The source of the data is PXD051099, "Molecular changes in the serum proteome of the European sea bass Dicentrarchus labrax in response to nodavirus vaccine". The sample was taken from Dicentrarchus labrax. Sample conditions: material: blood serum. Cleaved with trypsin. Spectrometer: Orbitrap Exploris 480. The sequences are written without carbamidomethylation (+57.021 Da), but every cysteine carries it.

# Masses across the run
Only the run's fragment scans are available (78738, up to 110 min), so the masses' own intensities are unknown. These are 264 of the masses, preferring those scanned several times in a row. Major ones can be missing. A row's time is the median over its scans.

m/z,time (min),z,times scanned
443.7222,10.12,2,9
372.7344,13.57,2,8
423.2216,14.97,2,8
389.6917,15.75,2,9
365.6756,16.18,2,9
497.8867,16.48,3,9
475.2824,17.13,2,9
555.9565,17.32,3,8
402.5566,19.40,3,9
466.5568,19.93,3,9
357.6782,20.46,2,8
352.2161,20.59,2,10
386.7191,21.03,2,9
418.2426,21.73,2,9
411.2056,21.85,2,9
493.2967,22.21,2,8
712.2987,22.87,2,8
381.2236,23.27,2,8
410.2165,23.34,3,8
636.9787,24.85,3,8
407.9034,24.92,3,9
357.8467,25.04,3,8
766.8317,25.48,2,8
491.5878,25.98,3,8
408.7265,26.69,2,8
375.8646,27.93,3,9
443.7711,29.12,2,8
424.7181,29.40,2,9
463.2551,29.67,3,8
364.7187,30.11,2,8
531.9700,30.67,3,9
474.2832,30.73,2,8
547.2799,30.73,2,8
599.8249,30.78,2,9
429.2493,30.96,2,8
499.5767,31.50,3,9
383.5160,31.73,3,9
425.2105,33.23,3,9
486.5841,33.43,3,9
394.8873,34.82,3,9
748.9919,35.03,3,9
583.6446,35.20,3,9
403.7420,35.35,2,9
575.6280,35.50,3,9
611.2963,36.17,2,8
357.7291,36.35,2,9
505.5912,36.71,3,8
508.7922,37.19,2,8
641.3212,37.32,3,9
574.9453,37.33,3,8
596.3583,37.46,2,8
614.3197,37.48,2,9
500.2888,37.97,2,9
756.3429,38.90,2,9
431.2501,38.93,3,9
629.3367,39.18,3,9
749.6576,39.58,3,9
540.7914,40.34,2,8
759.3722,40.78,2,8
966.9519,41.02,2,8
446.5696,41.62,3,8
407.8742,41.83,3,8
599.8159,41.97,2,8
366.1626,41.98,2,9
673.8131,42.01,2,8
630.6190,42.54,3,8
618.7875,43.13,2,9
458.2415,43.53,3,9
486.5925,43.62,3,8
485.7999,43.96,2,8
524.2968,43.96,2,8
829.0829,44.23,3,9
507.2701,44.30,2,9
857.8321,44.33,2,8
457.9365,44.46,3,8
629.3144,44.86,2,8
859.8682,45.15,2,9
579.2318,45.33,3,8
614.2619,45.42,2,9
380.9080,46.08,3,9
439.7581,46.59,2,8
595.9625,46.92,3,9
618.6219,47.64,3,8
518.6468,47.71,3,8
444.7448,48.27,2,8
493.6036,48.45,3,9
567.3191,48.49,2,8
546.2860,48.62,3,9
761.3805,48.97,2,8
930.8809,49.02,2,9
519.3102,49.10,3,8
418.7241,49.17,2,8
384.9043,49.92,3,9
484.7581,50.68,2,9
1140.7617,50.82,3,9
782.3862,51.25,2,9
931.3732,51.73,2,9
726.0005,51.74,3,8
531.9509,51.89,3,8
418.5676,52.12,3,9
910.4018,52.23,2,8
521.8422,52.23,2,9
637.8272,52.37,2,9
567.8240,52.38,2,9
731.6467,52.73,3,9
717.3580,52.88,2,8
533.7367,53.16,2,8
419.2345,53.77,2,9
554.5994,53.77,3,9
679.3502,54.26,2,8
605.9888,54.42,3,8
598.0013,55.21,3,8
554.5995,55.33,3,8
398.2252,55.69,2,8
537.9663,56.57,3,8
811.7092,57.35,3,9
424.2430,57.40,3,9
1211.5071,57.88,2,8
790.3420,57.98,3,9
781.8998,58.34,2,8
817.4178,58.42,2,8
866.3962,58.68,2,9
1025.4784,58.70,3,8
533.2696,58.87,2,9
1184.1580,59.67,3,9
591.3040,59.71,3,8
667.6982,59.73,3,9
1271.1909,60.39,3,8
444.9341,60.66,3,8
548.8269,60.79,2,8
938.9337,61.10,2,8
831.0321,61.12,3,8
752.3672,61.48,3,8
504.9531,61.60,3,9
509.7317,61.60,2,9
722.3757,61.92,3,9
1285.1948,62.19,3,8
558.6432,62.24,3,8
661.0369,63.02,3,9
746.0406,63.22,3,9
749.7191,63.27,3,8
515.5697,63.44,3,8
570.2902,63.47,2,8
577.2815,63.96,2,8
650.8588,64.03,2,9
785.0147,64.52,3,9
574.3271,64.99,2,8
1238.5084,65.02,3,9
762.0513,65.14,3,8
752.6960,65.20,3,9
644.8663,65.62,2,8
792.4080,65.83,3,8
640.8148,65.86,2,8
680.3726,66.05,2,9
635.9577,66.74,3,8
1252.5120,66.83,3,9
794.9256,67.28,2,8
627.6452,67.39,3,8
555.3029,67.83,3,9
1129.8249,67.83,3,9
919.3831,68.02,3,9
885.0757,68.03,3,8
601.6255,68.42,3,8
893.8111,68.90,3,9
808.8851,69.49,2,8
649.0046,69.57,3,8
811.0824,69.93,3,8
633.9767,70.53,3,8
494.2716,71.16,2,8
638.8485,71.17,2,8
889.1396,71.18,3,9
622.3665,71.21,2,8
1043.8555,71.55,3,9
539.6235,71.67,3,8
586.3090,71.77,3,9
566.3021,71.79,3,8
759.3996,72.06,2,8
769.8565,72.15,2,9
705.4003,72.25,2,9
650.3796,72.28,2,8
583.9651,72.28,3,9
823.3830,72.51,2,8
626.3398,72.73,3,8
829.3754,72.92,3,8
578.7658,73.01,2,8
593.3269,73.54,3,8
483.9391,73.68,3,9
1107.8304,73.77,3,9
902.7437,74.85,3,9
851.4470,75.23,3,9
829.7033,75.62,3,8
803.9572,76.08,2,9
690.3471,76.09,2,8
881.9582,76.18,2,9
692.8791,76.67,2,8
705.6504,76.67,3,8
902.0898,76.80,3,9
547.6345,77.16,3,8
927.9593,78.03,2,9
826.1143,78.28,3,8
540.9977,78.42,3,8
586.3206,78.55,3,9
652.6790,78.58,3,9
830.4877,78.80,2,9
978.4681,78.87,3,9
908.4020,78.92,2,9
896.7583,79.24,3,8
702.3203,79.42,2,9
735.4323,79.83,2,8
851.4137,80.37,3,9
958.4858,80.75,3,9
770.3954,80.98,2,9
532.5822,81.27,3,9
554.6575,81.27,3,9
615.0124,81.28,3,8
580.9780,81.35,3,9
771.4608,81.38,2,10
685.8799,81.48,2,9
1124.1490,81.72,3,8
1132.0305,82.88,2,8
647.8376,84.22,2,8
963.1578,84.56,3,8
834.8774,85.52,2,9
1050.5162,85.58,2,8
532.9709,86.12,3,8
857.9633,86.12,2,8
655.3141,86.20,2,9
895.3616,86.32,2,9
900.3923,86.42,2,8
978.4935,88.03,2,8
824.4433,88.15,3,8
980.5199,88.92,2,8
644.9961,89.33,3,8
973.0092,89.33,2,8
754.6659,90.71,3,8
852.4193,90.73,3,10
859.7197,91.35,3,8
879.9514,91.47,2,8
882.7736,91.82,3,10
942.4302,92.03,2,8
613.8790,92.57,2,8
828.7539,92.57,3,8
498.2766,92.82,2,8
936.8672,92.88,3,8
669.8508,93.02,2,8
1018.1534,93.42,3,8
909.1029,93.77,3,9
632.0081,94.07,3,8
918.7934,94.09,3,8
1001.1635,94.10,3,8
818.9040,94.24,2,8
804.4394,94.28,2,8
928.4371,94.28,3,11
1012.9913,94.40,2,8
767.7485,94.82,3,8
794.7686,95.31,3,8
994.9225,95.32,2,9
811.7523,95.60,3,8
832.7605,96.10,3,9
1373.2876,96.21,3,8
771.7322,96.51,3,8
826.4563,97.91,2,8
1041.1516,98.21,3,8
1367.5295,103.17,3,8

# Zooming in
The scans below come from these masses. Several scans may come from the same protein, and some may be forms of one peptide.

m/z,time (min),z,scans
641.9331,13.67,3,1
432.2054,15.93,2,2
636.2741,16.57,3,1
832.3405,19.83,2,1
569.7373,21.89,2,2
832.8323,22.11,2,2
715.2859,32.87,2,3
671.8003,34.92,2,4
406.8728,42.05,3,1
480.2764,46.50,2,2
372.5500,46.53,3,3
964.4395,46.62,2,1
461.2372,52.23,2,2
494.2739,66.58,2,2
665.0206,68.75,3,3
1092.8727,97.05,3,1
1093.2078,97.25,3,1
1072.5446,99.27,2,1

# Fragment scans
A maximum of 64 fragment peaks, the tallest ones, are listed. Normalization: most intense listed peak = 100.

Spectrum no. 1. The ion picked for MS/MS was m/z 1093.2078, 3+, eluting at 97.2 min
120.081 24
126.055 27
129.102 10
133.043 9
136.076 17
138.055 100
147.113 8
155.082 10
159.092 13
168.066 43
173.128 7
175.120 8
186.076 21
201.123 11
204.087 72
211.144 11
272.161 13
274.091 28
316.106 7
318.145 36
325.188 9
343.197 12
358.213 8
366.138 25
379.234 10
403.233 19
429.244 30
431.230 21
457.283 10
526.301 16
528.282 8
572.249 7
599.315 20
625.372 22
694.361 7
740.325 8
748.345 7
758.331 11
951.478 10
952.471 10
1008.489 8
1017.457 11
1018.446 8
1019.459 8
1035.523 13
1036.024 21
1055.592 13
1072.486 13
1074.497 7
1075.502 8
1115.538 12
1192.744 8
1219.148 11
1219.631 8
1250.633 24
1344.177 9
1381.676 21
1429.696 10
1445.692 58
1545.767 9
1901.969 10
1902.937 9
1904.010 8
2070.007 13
Proposed sequence: SLAACSWPGYIPAPLFVPYISGSM(ox)HQPGQK selected as M+2 - 0.90
From: SHSP domain-containing protein (A0A8P4K4R6)
What each peak is: immonium F (120.081) | y1-H2O (129.102) | immonium C(cam) (133.043) | immonium Y (136.076) | y1 (147.113) | immonium W (159.092) | a2 (173.128) | b2 (201.123) | b3 (272.161) | int. PGY (318.145) | b4-H2O (325.188) | b4 (343.197) | int. PLF (358.213) | int. IPAP (379.234) | y4 (429.244) | int. PGYI (431.230) | int. PLFV (457.283) | int. PAPLF (526.301) | int. PGYIP (528.282) | b6-H2O (572.249) | int. PGYIPA (599.315) | int. PAPLFV (625.372) | y6 (694.361) | b7-H2O (758.331) | y17^2 (951.478) | y10-CH4SO (1008.489) | y19^2 (1035.523) | y19^2 13C (1036.024) | y10 (1072.486) | y23^2 (1250.633) | y13-CH4SO (1381.676) | y13 (1445.692) | y17 (1901.969) | y19 (2070.007)

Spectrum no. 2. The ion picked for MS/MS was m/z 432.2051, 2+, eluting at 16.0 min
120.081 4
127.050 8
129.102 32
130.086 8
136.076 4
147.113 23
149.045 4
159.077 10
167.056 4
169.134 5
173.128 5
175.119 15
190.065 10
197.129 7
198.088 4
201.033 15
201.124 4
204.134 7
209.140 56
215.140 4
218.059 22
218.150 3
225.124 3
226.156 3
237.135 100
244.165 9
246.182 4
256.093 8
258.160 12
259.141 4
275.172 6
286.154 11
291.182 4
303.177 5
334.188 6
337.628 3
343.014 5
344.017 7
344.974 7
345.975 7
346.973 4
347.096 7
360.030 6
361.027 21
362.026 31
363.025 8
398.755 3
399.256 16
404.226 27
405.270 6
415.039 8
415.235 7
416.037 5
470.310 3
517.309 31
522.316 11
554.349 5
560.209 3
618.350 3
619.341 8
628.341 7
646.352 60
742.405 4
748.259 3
Proposed sequence: GCEITQR - 0.85; or GCEDRVK - 0.15
The evidence is split between these peptides.
From: Complement component C8 beta chain (A0A8C4ETN9)
What each peak is for the first candidate: y1 (175.119) | a2 (190.065) | b2 (218.059) | y2-NH3 (286.154) | y2 (303.177) | y3 (404.226) | y4 (517.309) | y5-H2O (628.341) | y5 (646.352)

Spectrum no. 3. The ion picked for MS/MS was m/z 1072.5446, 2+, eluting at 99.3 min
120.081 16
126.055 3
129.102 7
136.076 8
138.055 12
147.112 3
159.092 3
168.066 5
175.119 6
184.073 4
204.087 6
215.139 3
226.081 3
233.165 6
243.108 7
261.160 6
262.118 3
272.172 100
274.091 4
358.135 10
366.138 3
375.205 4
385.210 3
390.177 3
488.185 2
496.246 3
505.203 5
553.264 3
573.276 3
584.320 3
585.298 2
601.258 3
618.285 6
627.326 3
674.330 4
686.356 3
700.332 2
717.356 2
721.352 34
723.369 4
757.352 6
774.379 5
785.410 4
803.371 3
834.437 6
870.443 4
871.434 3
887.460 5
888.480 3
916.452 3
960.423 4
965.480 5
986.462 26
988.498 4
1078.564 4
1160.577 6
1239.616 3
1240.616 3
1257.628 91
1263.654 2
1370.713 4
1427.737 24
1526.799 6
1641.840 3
Proposed sequence: LFNQDVGLPPFLETWDPR - 0.99
From: SHSP domain-containing protein (A0A8P4K4R6)
What each peak is: immonium F (120.081) | immonium W (159.092) | y1 (175.119) | a2 (233.165) | int. NQ (243.108) | b2 (261.160) | int. FN (262.118) | y2 (272.172) | int. NQD (358.135) | b3 (375.205) | int. DVGL (385.210) | int. FNQ (390.177) | int. FNQD (505.203) | y4 (573.276) | b5-NH3 (601.258) | b5 (618.285) | y5 (674.330) | b6-NH3 (700.332) | b6 (717.356) | b7-NH3 (757.352) | b7 (774.379) | y6 (803.371) | b8-NH3 (870.443) | b8 (887.460) | y7 (916.452) | y9 (1160.577) | y10-H2O (1239.616) | y10-NH3 (1240.616) | y10 (1257.628) | y11 (1370.713) | y12 (1427.737) | y13 (1526.799) | y14 (1641.840)

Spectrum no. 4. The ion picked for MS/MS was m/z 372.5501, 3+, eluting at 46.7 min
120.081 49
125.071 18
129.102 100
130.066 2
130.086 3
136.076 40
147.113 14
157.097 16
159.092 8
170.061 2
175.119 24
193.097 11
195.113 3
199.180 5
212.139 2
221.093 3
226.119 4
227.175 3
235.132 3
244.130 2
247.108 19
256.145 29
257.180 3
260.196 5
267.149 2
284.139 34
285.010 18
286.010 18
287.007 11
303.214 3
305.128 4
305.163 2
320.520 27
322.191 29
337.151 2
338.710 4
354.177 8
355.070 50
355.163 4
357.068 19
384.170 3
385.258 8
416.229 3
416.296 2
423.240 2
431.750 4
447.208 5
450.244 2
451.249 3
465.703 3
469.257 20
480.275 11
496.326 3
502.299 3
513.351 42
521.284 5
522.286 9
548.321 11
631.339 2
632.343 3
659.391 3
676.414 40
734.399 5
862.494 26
Proposed sequence: GVPWYPLRK - 0.99
From: SHSP domain-containing protein (A0A8P4K4R6)
What each peak is: a2 (129.102) | y1-NH3 (130.086) | immonium Y (136.076) | y1 (147.113) | b2 (157.097) | immonium W (159.092) | y4^2 (257.180) | y2 (303.214) | y7^3 (320.520) | y5^2 (338.710) | y3 (416.296) | y6-NH3^2 (423.240) | y6^2 (431.750) | y7^2 (480.275) | y4-NH3 (496.326) | y4 (513.351) | y5-NH3 (659.391) | y5 (676.414) | y6 (862.494)

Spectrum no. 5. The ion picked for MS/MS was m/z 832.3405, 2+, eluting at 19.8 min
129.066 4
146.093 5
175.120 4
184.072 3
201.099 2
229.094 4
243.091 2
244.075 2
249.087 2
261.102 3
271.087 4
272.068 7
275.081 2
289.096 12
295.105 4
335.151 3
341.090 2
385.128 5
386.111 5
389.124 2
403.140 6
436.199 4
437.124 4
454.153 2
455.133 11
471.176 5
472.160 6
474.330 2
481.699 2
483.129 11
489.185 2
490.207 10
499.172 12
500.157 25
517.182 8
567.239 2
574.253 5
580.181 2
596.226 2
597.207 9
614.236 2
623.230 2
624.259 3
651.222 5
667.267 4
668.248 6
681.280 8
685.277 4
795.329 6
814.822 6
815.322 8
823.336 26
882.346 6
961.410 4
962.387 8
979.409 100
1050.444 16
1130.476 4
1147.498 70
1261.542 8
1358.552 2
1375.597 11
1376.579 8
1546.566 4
Proposed sequence: QCNNPAPSNGGMTCR - 0.99
From: Complement component C8 beta chain (A0A8C4ETN9)
What each peak is: y1 (175.120) | int. NN-CO (201.099) | int. NN (229.094) | a2 (261.102) | b2-H2O (271.087) | b2-NH3 (272.068) | int. CN (275.081) | b2 (289.096) | y2 (335.151) | b3-H2O (385.128) | b3-NH3 (386.111) | int. CNN (389.124) | b3 (403.140) | y3 (436.199) | y9-NH3^2 (481.699) | a4 (489.185) | y9^2 (490.207) | b4-H2O (499.172) | b4-NH3 (500.157) | b4 (517.182) | y4 (567.239) | y11^2 (574.253) | b5-H2O (596.226) | b5-NH3 (597.207) | b5 (614.236) | y5 (624.259) | b6-H2O (667.267) | b6-NH3 (668.248) | y6 (681.280) | b6 (685.277) | y7 (795.329) | precursor-H2O^2 (823.336) | y8 (882.346) | y9-H2O (961.410) | y9-NH3 (962.387) | y9 (979.409) | y10 (1050.444) | y11-NH3 (1130.476) | y11 (1147.498) | y12 (1261.542) | y13-NH3 (1358.552) | y13 (1375.597)

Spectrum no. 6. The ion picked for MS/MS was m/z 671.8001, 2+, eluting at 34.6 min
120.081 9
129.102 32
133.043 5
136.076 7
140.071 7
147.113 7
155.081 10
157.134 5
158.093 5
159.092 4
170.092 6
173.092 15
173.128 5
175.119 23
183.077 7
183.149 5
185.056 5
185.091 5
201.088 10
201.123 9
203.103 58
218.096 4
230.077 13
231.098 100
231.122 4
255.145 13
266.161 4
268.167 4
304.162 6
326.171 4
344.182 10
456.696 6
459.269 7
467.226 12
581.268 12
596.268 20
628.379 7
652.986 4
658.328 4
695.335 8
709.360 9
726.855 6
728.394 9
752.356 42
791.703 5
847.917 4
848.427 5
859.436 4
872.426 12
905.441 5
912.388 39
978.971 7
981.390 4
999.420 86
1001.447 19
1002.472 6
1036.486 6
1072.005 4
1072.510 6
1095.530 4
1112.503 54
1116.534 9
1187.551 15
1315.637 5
Proposed sequence: TELSCGVEYER - 0.99
From: SHSP domain-containing protein (A0A8P4K4R6)
What each peak is: immonium C(cam) (133.043) | immonium Y (136.076) | y1-NH3 (158.093) | int. LS-CO (173.128) | y1 (175.119) | int. LS (201.123) | a2 (203.103) | b2 (231.098) | y2 (304.162) | b3-H2O (326.171) | b3 (344.182) | y7^2 (456.696) | y3 (467.226) | y4 (596.268) | y5 (695.335) | y6 (752.356) | y7 (912.388) | y8 (999.420) | y9 (1112.503)

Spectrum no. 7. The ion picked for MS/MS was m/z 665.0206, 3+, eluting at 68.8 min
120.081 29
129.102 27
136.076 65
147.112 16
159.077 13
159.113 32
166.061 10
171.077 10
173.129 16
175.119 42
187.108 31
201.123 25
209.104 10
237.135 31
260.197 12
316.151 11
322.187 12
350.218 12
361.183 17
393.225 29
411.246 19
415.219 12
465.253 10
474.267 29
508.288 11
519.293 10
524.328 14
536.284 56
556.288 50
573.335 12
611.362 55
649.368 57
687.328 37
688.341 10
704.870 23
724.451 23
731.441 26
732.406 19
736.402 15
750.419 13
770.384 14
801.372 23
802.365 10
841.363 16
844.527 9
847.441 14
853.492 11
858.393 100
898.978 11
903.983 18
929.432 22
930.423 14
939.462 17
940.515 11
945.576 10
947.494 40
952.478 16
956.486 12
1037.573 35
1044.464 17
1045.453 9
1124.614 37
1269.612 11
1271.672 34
Proposed sequence: VSLDVAHFSPSEISLHVR - 0.99
From: SHSP domain-containing protein (A0A8P4K4R6)
What each peak is: immonium F (120.081) | a2 (159.113) | y1 (175.119) | b2 (187.108) | int. SLD (316.151) | y3 (411.246) | b4 (415.219) | y9^2 (519.293) | y4 (524.328) | y5 (611.362) | y12^2 (704.870) | y6 (724.451) | y15^2 (847.441) | y7 (853.492) | y16^2 (903.983) | y8 (940.515) | y17^2 (947.494) | b9 (956.486) | y9 (1037.573) | y10 (1124.614) | b12 (1269.612) | y11 (1271.672)
Likely interfering peptide: VHLDAITSDNAGNMYAFR (3+), giving b2 (237.135) | y2 (322.187) | b3 (350.218) | y3 (393.225) | b5 (536.284) | y4 (556.288) | b6 (649.368) | y5 (687.328) | b7 (750.419) | y6 (801.372) | y7 (858.393) | y8 (929.432) | b9 (952.478)

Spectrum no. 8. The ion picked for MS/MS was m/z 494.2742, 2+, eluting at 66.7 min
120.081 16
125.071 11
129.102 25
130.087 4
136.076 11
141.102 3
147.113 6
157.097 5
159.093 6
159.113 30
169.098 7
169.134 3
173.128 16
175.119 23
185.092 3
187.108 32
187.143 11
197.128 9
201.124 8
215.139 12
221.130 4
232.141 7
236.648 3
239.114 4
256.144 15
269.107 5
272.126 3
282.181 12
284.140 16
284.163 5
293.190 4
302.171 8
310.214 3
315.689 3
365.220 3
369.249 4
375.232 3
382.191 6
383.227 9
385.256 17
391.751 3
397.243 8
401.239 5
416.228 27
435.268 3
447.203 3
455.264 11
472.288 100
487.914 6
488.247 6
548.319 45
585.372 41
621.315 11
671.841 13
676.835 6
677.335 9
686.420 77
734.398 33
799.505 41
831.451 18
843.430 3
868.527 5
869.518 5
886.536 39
Relative to scan 4, this peptide measures about 128.09 Da lighter. The peaks in common include that scan's b2. Moved by the same mass, divided by the ion's charge: scan 4's y2 to 175.119 (y1 here), y4 to 385.256 (y3 here), y5 to 548.319 (y4 here), y6 to 734.398 (y5 here), y7^2 to 416.228 (y6^2 here).
Proposed sequence: GVPWYPLR - 0.99
From: SHSP domain-containing protein (A0A8P4K4R6)
What each peak is: a2 (129.102) | immonium Y (136.076) | b2 (157.097) | immonium W (159.093) | y1 (175.119) | y3 (385.256) | y6^2 (416.228) | int. PWY (447.203) | y4 (548.319) | y5 (734.398) | y6 (831.451)

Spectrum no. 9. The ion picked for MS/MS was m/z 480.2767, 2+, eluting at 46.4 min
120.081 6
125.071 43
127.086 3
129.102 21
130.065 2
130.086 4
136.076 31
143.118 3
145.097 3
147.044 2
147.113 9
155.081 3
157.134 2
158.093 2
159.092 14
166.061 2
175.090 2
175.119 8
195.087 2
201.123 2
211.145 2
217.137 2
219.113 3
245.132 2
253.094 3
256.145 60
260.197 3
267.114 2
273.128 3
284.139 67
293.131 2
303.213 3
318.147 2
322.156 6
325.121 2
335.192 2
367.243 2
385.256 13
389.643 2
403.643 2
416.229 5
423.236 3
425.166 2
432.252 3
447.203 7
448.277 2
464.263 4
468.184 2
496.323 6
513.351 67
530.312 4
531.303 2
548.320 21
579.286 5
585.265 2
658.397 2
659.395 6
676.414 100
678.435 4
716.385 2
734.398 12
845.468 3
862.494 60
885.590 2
Relative to scan 4, the neutral mass is about 156.09 Da lighter. Recurring here: scan 4's y1, y2, y4, y5 and y6.
Proposed sequence: PWYPLRK - 0.98
From: SHSP domain-containing protein (A0A8P4K4R6)
What each peak is: y1-H2O (129.102) | y1-NH3 (130.086) | immonium Y (136.076) | y1 (147.113) | immonium W (159.092) | int. PL (211.145) | a2 (256.145) | b2 (284.139) | y2 (303.213) | int. PLR (367.243) | y6-NH3^2 (423.236) | b3 (447.203) | y4-NH3 (496.323) | y4 (513.351) | int. YPLR (530.312) | y5 (676.414) | y6-NH3 (845.468) | y6 (862.494)

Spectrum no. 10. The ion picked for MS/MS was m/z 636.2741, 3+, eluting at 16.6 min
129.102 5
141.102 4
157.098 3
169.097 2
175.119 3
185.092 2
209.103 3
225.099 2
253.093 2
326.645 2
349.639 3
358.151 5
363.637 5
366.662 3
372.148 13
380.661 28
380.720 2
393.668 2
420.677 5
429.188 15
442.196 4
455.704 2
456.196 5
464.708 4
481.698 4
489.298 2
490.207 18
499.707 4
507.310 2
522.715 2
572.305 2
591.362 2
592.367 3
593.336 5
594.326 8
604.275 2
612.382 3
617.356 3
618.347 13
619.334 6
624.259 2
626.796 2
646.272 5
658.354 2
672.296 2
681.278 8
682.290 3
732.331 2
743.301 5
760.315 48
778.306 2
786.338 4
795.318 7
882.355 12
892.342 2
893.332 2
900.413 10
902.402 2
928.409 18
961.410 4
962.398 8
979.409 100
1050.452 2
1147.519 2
Against scan 5, the neutral mass is about 243.13 Da heavier. Shared peaks include that scan's y1, y5, y6, y7, y8, y9, y9^2 and y10. Shifted by that mass: that scan's b3 to 646.272 (b5 here), b4 to 760.315 (b6 here), b6 to 928.409 (b8 here).
Proposed sequence: SRQCNNPAPSNGGMTCR - 0.99
From: Complement component C8 beta chain (A0A8C4ETN9)
What each peak is: int. PA-CO (141.102) | int. PS-CO (157.098) | int. PA (169.097) | y1 (175.119) | int. PS (185.092) | b6-NH3^2 (372.148) | b6^2 (380.661) | b7-NH3^2 (420.677) | b7^2 (429.188) | b8-H2O^2 (455.704) | b8-NH3^2 (456.196) | b8^2 (464.708) | y9-NH3^2 (481.698) | y9^2 (490.207) | y5 (624.259) | b5 (646.272) | y6 (681.278) | b6 (760.315) | y7 (795.318) | y8 (882.355) | a8 (900.413) | b8 (928.409) | y9 (979.409) | y10 (1050.452)

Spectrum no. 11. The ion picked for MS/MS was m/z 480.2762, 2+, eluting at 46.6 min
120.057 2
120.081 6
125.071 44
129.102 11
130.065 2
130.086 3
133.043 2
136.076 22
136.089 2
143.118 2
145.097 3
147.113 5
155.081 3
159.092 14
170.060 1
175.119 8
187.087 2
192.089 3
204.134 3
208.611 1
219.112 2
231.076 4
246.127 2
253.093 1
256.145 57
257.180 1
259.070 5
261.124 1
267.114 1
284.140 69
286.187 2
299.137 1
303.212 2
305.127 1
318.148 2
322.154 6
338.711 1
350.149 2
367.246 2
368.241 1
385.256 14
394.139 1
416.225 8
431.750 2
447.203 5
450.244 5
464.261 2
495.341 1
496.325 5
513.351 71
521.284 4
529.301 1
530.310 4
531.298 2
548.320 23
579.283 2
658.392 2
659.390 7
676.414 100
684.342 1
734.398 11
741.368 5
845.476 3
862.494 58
The same precursor as scan 9 and at about the same time. Recurring here: that scan's b2, b3, y1, y2, y4, y5 and y6.
Proposed sequence: PWYPLRK - 0.98
From: SHSP domain-containing protein (A0A8P4K4R6)
What each peak is: y1-H2O (129.102) | y1-NH3 (130.086) | immonium Y (136.076) | y1 (147.113) | immonium W (159.092) | a2 (256.145) | y4^2 (257.180) | int. YP (261.124) | b2 (284.140) | y2-NH3 (286.187) | y2 (303.212) | int. WY-CO (322.154) | y5^2 (338.711) | int. WY (350.149) | int. PLR (367.246) | y6^2 (431.750) | b3 (447.203) | y4-H2O (495.341) | y4-NH3 (496.325) | y4 (513.351) | int. YPLR (530.310) | y5-NH3 (659.390) | y5 (676.414) | y6 (862.494)

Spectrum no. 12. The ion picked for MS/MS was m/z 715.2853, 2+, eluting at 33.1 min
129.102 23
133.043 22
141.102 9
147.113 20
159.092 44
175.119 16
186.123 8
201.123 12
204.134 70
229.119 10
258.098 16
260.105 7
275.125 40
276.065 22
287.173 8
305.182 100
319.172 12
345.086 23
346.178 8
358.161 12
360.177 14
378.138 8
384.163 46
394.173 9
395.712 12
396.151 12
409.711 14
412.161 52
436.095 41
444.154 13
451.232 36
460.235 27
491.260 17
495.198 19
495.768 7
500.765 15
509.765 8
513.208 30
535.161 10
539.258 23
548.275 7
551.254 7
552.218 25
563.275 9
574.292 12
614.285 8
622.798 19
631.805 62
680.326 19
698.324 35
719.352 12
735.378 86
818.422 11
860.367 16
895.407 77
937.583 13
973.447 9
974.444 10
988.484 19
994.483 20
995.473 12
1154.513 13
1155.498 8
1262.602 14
Proposed sequence: CDCVCPVGYSGR - 0.99
From: Complement component C8 beta chain (A0A8C4ETN9)
What each peak is: a1 (133.043) | y1 (175.119) | b2 (276.065) | y3 (319.172) | b3 (436.095) | b4 (535.161) | y5 (539.258) | y7 (735.378) | y8 (895.407) | y9 (994.483) | y10 (1154.513)

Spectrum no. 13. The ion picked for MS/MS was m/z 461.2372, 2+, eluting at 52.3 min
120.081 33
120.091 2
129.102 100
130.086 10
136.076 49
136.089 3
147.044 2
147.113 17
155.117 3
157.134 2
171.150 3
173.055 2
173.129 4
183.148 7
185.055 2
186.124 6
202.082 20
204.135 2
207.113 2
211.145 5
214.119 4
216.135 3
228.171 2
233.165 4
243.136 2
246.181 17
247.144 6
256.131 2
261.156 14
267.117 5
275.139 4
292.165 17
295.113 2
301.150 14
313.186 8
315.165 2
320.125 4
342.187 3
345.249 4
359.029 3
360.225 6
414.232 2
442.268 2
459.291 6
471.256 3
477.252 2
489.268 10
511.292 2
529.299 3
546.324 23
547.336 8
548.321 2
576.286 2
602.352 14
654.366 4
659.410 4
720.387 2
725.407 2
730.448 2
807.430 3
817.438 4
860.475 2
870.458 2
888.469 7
Proposed sequence: DGFLEVGGK - 0.99
From: SHSP domain-containing protein (A0A8P4K4R6)
What each peak is: immonium F (120.081) | y1-H2O (129.102) | y1-NH3 (130.086) | y1 (147.113) | b2 (173.055) | y2-H2O (186.124) | y2 (204.135) | int. VGG (214.119) | y3 (261.156) | b3 (320.125) | y4 (360.225) | y5-H2O (471.256) | y5 (489.268) | y6 (602.352)

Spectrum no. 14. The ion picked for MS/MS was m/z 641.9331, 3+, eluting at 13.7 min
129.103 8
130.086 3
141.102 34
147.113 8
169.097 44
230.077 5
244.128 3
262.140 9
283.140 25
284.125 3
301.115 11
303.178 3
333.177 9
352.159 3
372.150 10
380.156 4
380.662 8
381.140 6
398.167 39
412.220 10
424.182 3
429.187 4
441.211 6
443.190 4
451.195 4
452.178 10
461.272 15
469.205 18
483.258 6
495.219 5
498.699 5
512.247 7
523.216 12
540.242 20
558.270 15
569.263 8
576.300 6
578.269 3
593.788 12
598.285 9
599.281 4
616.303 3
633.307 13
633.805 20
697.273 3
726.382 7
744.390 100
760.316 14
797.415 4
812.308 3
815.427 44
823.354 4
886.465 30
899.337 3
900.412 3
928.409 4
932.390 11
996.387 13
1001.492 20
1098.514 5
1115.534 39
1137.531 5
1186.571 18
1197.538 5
Relative to scan 10, this peptide measures about 16.98 Da heavier. Recurring here: scan 10's b6, b6^2, b7^2 and b8. Shifted by that mass, divided by the ion's charge: scan 10's y7 to 812.308, y8 to 899.337, y9 to 996.387, y9^2 to 498.699.
Proposed sequence: SRQCNNPAPSN(deam)GGM(ox)TCR - 0.85
From: Complement component C8 beta chain (A0A8C4ETN9)
What each peak is: b6-NH3^2 (372.150) | b6^2 (380.662) | b7^2 (429.187) | y9^2 (498.699) | y6 (697.273) | b6 (760.316) | y7 (812.308) | y8 (899.337) | a8 (900.412) | b8 (928.409) | y9-CH4SO (932.390) | y9 (996.387)

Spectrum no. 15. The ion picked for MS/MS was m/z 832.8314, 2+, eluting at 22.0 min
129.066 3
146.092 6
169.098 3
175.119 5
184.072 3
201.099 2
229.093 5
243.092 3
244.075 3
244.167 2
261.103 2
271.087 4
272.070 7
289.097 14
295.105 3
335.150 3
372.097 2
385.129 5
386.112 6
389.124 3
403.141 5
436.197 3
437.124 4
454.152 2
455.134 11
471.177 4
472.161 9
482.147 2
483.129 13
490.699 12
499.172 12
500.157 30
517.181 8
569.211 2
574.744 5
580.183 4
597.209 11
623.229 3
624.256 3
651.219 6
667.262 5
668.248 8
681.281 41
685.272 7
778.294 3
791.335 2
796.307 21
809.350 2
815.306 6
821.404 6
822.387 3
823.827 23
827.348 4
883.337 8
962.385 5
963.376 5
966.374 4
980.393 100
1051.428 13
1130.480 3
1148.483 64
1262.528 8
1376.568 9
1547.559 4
Against scan 5, the neutral mass is about 0.98 Da heavier. The peaks in common include that scan's b3, b4, b6, y1, y2, y3, y5 and y6. Shifted by that mass, divided by the ion's charge: scan 5's y7 to 796.307, y8 to 883.337, y9 to 980.393, y9^2 to 490.699, y10 to 1051.428.
Proposed sequence: QCNNPAPSN(deam)GGMTCR - 0.99
From: Complement component C8 beta chain (A0A8C4ETN9)
What each peak is: int. PA (169.098) | y1 (175.119) | int. NN-CO (201.099) | int. NN (229.093) | a2 (261.103) | b2-H2O (271.087) | b2-NH3 (272.070) | b2 (289.097) | y2 (335.150) | b3-H2O (385.129) | b3-NH3 (386.112) | int. CNN (389.124) | b3 (403.141) | y3 (436.197) | y9^2 (490.699) | b4-H2O (499.172) | b4-NH3 (500.157) | b4 (517.181) | y11^2 (574.744) | b5-NH3 (597.209) | y5 (624.256) | b6-H2O (667.262) | b6-NH3 (668.248) | y6 (681.281) | b6 (685.272) | y7-H2O (778.294) | y7 (796.307) | precursor-H2O^2 (823.827) | y8 (883.337) | y9-H2O (962.385) | b9-H2O (966.374) | y9 (980.393) | y10 (1051.428) | y11-H2O (1130.480) | y11 (1148.483) | y12 (1262.528) | y13 (1376.568)

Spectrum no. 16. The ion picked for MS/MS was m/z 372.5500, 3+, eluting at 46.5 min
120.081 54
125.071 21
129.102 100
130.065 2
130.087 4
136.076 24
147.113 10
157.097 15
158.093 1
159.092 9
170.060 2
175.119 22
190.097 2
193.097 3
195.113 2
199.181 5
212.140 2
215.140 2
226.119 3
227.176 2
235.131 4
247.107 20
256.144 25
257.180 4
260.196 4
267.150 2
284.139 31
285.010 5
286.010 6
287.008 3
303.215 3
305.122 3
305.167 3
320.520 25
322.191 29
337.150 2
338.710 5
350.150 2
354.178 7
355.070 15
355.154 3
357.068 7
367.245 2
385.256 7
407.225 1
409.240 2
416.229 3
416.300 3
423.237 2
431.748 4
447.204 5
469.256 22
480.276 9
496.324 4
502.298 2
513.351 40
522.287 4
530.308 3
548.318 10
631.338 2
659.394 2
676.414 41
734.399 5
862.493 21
The same precursor as scan 4 and at about the same time. Recurring here: that scan's y4, y4^2, y5, y5^2, y6, y6^2, y7^2 and y7^3.
Proposed sequence: GVPWYPLRK - 0.99
From: SHSP domain-containing protein (A0A8P4K4R6)
What each peak is: a2 (129.102) | y1-NH3 (130.087) | immonium Y (136.076) | y1 (147.113) | b2 (157.097) | immonium W (159.092) | int. PW-CO (256.144) | y4^2 (257.180) | int. PW (284.139) | y2 (303.215) | y7^3 (320.520) | y5^2 (338.710) | int. WY (350.150) | int. PLR (367.245) | y3 (416.300) | y6-NH3^2 (423.237) | y6^2 (431.748) | int. PWY (447.204) | y7^2 (480.276) | y4-NH3 (496.324) | y4 (513.351) | int. YPLR (530.308) | y5-NH3 (659.394) | y5 (676.414) | y6 (862.493)

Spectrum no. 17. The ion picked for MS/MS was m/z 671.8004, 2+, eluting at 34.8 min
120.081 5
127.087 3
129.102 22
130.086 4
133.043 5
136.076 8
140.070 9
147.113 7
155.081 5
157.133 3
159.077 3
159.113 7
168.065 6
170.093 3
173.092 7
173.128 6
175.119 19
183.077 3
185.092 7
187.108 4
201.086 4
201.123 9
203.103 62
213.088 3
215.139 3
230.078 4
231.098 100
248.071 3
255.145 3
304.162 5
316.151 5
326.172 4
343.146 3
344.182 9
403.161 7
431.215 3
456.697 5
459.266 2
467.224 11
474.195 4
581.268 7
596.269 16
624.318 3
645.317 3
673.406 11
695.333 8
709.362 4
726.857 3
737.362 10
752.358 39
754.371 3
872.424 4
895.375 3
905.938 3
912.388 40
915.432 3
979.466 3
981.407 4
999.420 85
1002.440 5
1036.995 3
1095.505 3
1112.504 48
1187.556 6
Same precursor as scan 6 and at about the same time. The peaks in common include that scan's y3, y4, y5, y6, y7, y7^2, y8 and y9.
Proposed sequence: TELSCGVEYER - 0.99
From: SHSP domain-containing protein (A0A8P4K4R6)
What each peak is: immonium C(cam) (133.043) | immonium Y (136.076) | int. LS-CO (173.128) | y1 (175.119) | int. LS (201.123) | a2 (203.103) | b2-H2O (213.088) | b2 (231.098) | int. SC (248.071) | y2 (304.162) | b3-H2O (326.172) | b3 (344.182) | b4 (431.215) | y7^2 (456.697) | y3 (467.224) | y4 (596.269) | y5 (695.333) | y6 (752.358) | y7 (912.388) | y8-H2O (981.407) | y8 (999.420) | y9 (1112.504)

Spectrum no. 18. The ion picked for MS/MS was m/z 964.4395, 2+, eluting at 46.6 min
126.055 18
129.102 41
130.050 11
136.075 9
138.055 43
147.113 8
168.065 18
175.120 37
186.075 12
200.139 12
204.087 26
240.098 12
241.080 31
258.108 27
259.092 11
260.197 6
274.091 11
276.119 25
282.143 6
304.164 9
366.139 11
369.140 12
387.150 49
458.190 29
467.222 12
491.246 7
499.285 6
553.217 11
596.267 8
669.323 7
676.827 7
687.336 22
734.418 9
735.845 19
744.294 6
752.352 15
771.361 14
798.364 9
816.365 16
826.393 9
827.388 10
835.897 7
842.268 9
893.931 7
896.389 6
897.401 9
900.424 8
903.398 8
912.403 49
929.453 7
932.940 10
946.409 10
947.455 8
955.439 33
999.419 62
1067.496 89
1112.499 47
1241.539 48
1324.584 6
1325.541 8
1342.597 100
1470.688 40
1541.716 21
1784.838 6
Relative to scan 17, the neutral mass is about 585.28 Da heavier. Shared peaks include scan 17's y1, y2, y3, y4, y6, y7, y8 and y9. Shifted by that mass: scan 17's b2 to 816.365 (b7 here), b3 to 929.453 (b8 here).
Proposed sequence: (ac)-SEQAKTELSCGVEYER - 0.99
From: SHSP domain-containing protein (A0A8P4K4R6)
What each peak is: b1 (130.050) | immonium Y (136.075) | y1 (175.120) | int. AK (200.139) | int. EQ-H2O (240.098) | b2-H2O (241.080) | int. EQ (258.108) | b2 (259.092) | y2 (304.164) | b3-H2O (369.140) | b3 (387.150) | b4 (458.190) | y3 (467.222) | y4 (596.267) | b6-H2O (669.323) | b6 (687.336) | y12^2 (735.845) | y6 (752.352) | y13^2 (771.361) | b7-H2O (798.364) | b7 (816.365) | y14-H2O^2 (826.393) | y7 (912.403) | b8 (929.453) | precursor-H2O^2 (955.439) | y8 (999.419) | y9 (1112.499) | y10 (1241.539) | y11-H2O (1324.584) | y11-NH3 (1325.541) | y11 (1342.597) | y12 (1470.688) | y13 (1541.716)

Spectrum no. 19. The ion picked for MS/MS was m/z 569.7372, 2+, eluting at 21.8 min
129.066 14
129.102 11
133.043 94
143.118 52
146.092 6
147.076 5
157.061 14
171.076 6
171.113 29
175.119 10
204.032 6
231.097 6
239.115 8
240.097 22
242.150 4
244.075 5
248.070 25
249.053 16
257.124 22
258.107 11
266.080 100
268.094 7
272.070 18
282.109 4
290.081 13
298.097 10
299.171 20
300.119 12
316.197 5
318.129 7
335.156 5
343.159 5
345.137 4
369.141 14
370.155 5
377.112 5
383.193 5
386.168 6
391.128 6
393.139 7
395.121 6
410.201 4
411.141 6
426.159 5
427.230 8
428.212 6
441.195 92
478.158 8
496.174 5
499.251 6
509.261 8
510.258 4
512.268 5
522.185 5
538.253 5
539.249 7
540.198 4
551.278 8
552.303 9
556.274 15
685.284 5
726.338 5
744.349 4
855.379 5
Proposed sequence: GLQQESTECS - 0.99
From: Complement component C8 beta chain (A0A8C4ETN9)
What each peak is: immonium C(cam) (133.043) | a2 (143.118) | b2 (171.113) | y2-H2O (248.070) | y2 (266.080) | b3 (299.171) | int. EST-H2O (300.119) | int. EST (318.129) | int. QES (345.137) | y3-H2O (377.112) | int. QQE (386.168) | int. TEC (391.128) | y3 (395.121) | b4-NH3 (410.201) | b4 (427.230) | y4-H2O (478.158) | y4 (496.174) | int. LQQE (499.251) | b5-NH3 (539.249) | b5 (556.274) | b7-H2O (726.338) | b7 (744.349) | b8-H2O (855.379)

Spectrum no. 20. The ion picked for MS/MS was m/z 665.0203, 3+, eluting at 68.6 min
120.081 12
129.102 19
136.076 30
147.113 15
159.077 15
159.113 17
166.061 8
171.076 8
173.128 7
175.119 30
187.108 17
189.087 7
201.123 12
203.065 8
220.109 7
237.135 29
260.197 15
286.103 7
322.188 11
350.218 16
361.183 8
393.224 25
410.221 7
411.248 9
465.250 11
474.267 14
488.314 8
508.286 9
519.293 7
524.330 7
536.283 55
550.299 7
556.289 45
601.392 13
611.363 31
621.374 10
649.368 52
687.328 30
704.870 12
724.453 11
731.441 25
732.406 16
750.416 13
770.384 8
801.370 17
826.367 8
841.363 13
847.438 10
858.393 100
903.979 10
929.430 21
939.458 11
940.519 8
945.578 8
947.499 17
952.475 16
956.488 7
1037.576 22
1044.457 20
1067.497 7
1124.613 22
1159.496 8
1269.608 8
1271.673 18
The same precursor as scan 7 and at about the same time. The peaks in common include that scan's y9, y9^2, y10, y11, y12^2, y15^2, y16^2 and y17^2.
Proposed sequence: VSLDVAHFSPSEISLHVR - 0.99
From: SHSP domain-containing protein (A0A8P4K4R6)
What each peak is: immonium F (120.081) | a2 (159.113) | y1 (175.119) | b2 (187.108) | y3 (411.248) | y9^2 (519.293) | y4 (524.330) | y5 (611.363) | y12^2 (704.870) | y6 (724.453) | y15^2 (847.438) | y16^2 (903.979) | y8 (940.519) | y17^2 (947.499) | b9 (956.488) | y9 (1037.576) | y10 (1124.613) | b12 (1269.608) | y11 (1271.673)
Likely interfering peptide: VHLDAITSDNAGNMYAFR (3+), giving b2 (237.135) | y2 (322.188) | b3 (350.218) | y3 (393.224) | b5 (536.283) | y4 (556.289) | b6 (649.368) | y5 (687.328) | b7 (750.416) | y6 (801.370) | y7 (858.393) | y8 (929.430) | b9 (952.475)

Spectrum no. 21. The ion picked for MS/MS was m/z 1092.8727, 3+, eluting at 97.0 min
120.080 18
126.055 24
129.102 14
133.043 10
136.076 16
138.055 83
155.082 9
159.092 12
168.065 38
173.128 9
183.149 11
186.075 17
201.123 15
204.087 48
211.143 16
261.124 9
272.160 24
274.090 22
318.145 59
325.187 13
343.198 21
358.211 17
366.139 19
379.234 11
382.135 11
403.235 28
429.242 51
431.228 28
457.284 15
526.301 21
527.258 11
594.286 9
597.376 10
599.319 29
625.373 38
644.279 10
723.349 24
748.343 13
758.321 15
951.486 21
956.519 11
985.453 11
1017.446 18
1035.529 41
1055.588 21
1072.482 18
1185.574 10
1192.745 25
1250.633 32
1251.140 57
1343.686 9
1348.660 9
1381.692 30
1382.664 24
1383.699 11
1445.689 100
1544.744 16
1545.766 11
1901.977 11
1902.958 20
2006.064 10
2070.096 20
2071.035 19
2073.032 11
Proposed sequence: SLAACSWPGYIPAPLFVPYISGSM(ox)HQPGQK selected as M+1 - 0.85
From: SHSP domain-containing protein (A0A8P4K4R6)
What each peak is: immonium F (120.080) | y1-H2O (129.102) | immonium C(cam) (133.043) | immonium Y (136.076) | immonium W (159.092) | a2 (173.128) | b2 (201.123) | b3 (272.160) | int. PGY (318.145) | b4-H2O (325.187) | b4 (343.198) | int. PLF (358.211) | int. IPAP (379.234) | y4 (429.242) | int. PGYI (431.228) | int. PLFV (457.284) | int. PAPLF (526.301) | int. PGYIPA (599.319) | int. PAPLFV (625.373) | y13^2 (723.349) | b7-H2O (758.321) | y17^2 (951.486) | y9 (985.453) | y19^2 (1035.529) | y10 (1072.482) | y11 (1185.574) | y23^2 (1250.633) | y23^2 13C (1251.140) | y24^2 (1343.686) | y13-CH4SO (1381.692) | y13 (1445.689) | y14 (1544.744) | y17 (1901.977) | y19-CH4SO (2006.064) | b19-H2O (2073.032)

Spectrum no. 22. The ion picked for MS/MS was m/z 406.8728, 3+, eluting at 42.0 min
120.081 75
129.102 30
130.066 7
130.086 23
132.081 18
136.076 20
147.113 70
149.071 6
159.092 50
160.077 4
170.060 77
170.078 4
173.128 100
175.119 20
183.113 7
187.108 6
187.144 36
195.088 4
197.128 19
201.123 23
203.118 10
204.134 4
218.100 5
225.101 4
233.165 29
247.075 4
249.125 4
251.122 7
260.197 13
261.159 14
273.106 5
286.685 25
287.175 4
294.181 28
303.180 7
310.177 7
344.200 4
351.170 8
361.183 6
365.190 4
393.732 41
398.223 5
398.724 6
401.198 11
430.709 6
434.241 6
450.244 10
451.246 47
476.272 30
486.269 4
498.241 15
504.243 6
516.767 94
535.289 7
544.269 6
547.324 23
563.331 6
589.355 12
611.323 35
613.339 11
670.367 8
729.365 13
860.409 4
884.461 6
Proposed sequence: WMDVDRLQR - 0.99
From: SHSP domain-containing protein (A0A8P4K4R6)
What each peak is: immonium W (159.092) | y1 (175.119) | y4^2 (286.685) | y2 (303.180) | y5^2 (344.200) | y6^2 (393.732) | precursor-NH3^3 (401.198) | y7^2 (451.246) | y8^2 (516.767) | y5-NH3 (670.367) | y7-NH3 (884.461)

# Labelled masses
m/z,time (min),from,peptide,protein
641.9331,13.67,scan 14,SRQCNNPAPSN(deam)GGM(ox)TCR,Complement component C8 beta chain (A0A8C4ETN9)
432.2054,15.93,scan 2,GCEITQR,Complement component C8 beta chain (A0A8C4ETN9)
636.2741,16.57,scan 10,SRQCNNPAPSNGGMTCR,Complement component C8 beta chain (A0A8C4ETN9)
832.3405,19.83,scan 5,QCNNPAPSNGGMTCR,Complement component C8 beta chain (A0A8C4ETN9)
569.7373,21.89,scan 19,GLQQESTECS,Complement component C8 beta chain (A0A8C4ETN9)
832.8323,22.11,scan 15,QCNNPAPSN(deam)GGMTCR,Complement component C8 beta chain (A0A8C4ETN9)
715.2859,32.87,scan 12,CDCVCPVGYSGR,Complement component C8 beta chain (A0A8C4ETN9)
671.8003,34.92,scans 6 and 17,TELSCGVEYER,SHSP domain-containing protein (A0A8P4K4R6)
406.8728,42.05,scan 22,WMDVDRLQR,SHSP domain-containing protein (A0A8P4K4R6)
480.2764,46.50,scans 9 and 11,PWYPLRK,SHSP domain-containing protein (A0A8P4K4R6)
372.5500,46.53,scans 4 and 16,GVPWYPLRK,SHSP domain-containing protein (A0A8P4K4R6)
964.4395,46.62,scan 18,(ac)-SEQAKTELSCGVEYER,SHSP domain-containing protein (A0A8P4K4R6)
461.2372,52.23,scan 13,DGFLEVGGK,SHSP domain-containing protein (A0A8P4K4R6)
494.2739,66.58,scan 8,GVPWYPLR,SHSP domain-containing protein (A0A8P4K4R6)
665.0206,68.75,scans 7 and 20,VSLDVAHFSPSEISLHVR,SHSP domain-containing protein (A0A8P4K4R6)
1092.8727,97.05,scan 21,SLAACSWPGYIPAPLFVPYISGSM(ox)HQPGQK selected as M+1,SHSP domain-containing protein (A0A8P4K4R6)
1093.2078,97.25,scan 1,SLAACSWPGYIPAPLFVPYISGSM(ox)HQPGQK selected as M+2,SHSP domain-containing protein (A0A8P4K4R6)
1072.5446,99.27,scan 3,LFNQDVGLPPFLETWDPR,SHSP domain-containing protein (A0A8P4K4R6)

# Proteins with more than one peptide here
- Scans 1, 3, 4, 6, 7, 8, 9, 11, 13, 16, 17, 18, 20, 21 and 22: 10 peptides of SHSP domain-containing protein (A0A8P4K4R6). These scans cover residues 2-26, 33-89 and 99-125 of its 195 residues.
- Scans 2, 5, 10, 12, 14, 15 and 19: 5 peptides of Complement component C8 beta chain (A0A8C4ETN9). These scans cover residues 492-510 and 537-563 of its 563 residues.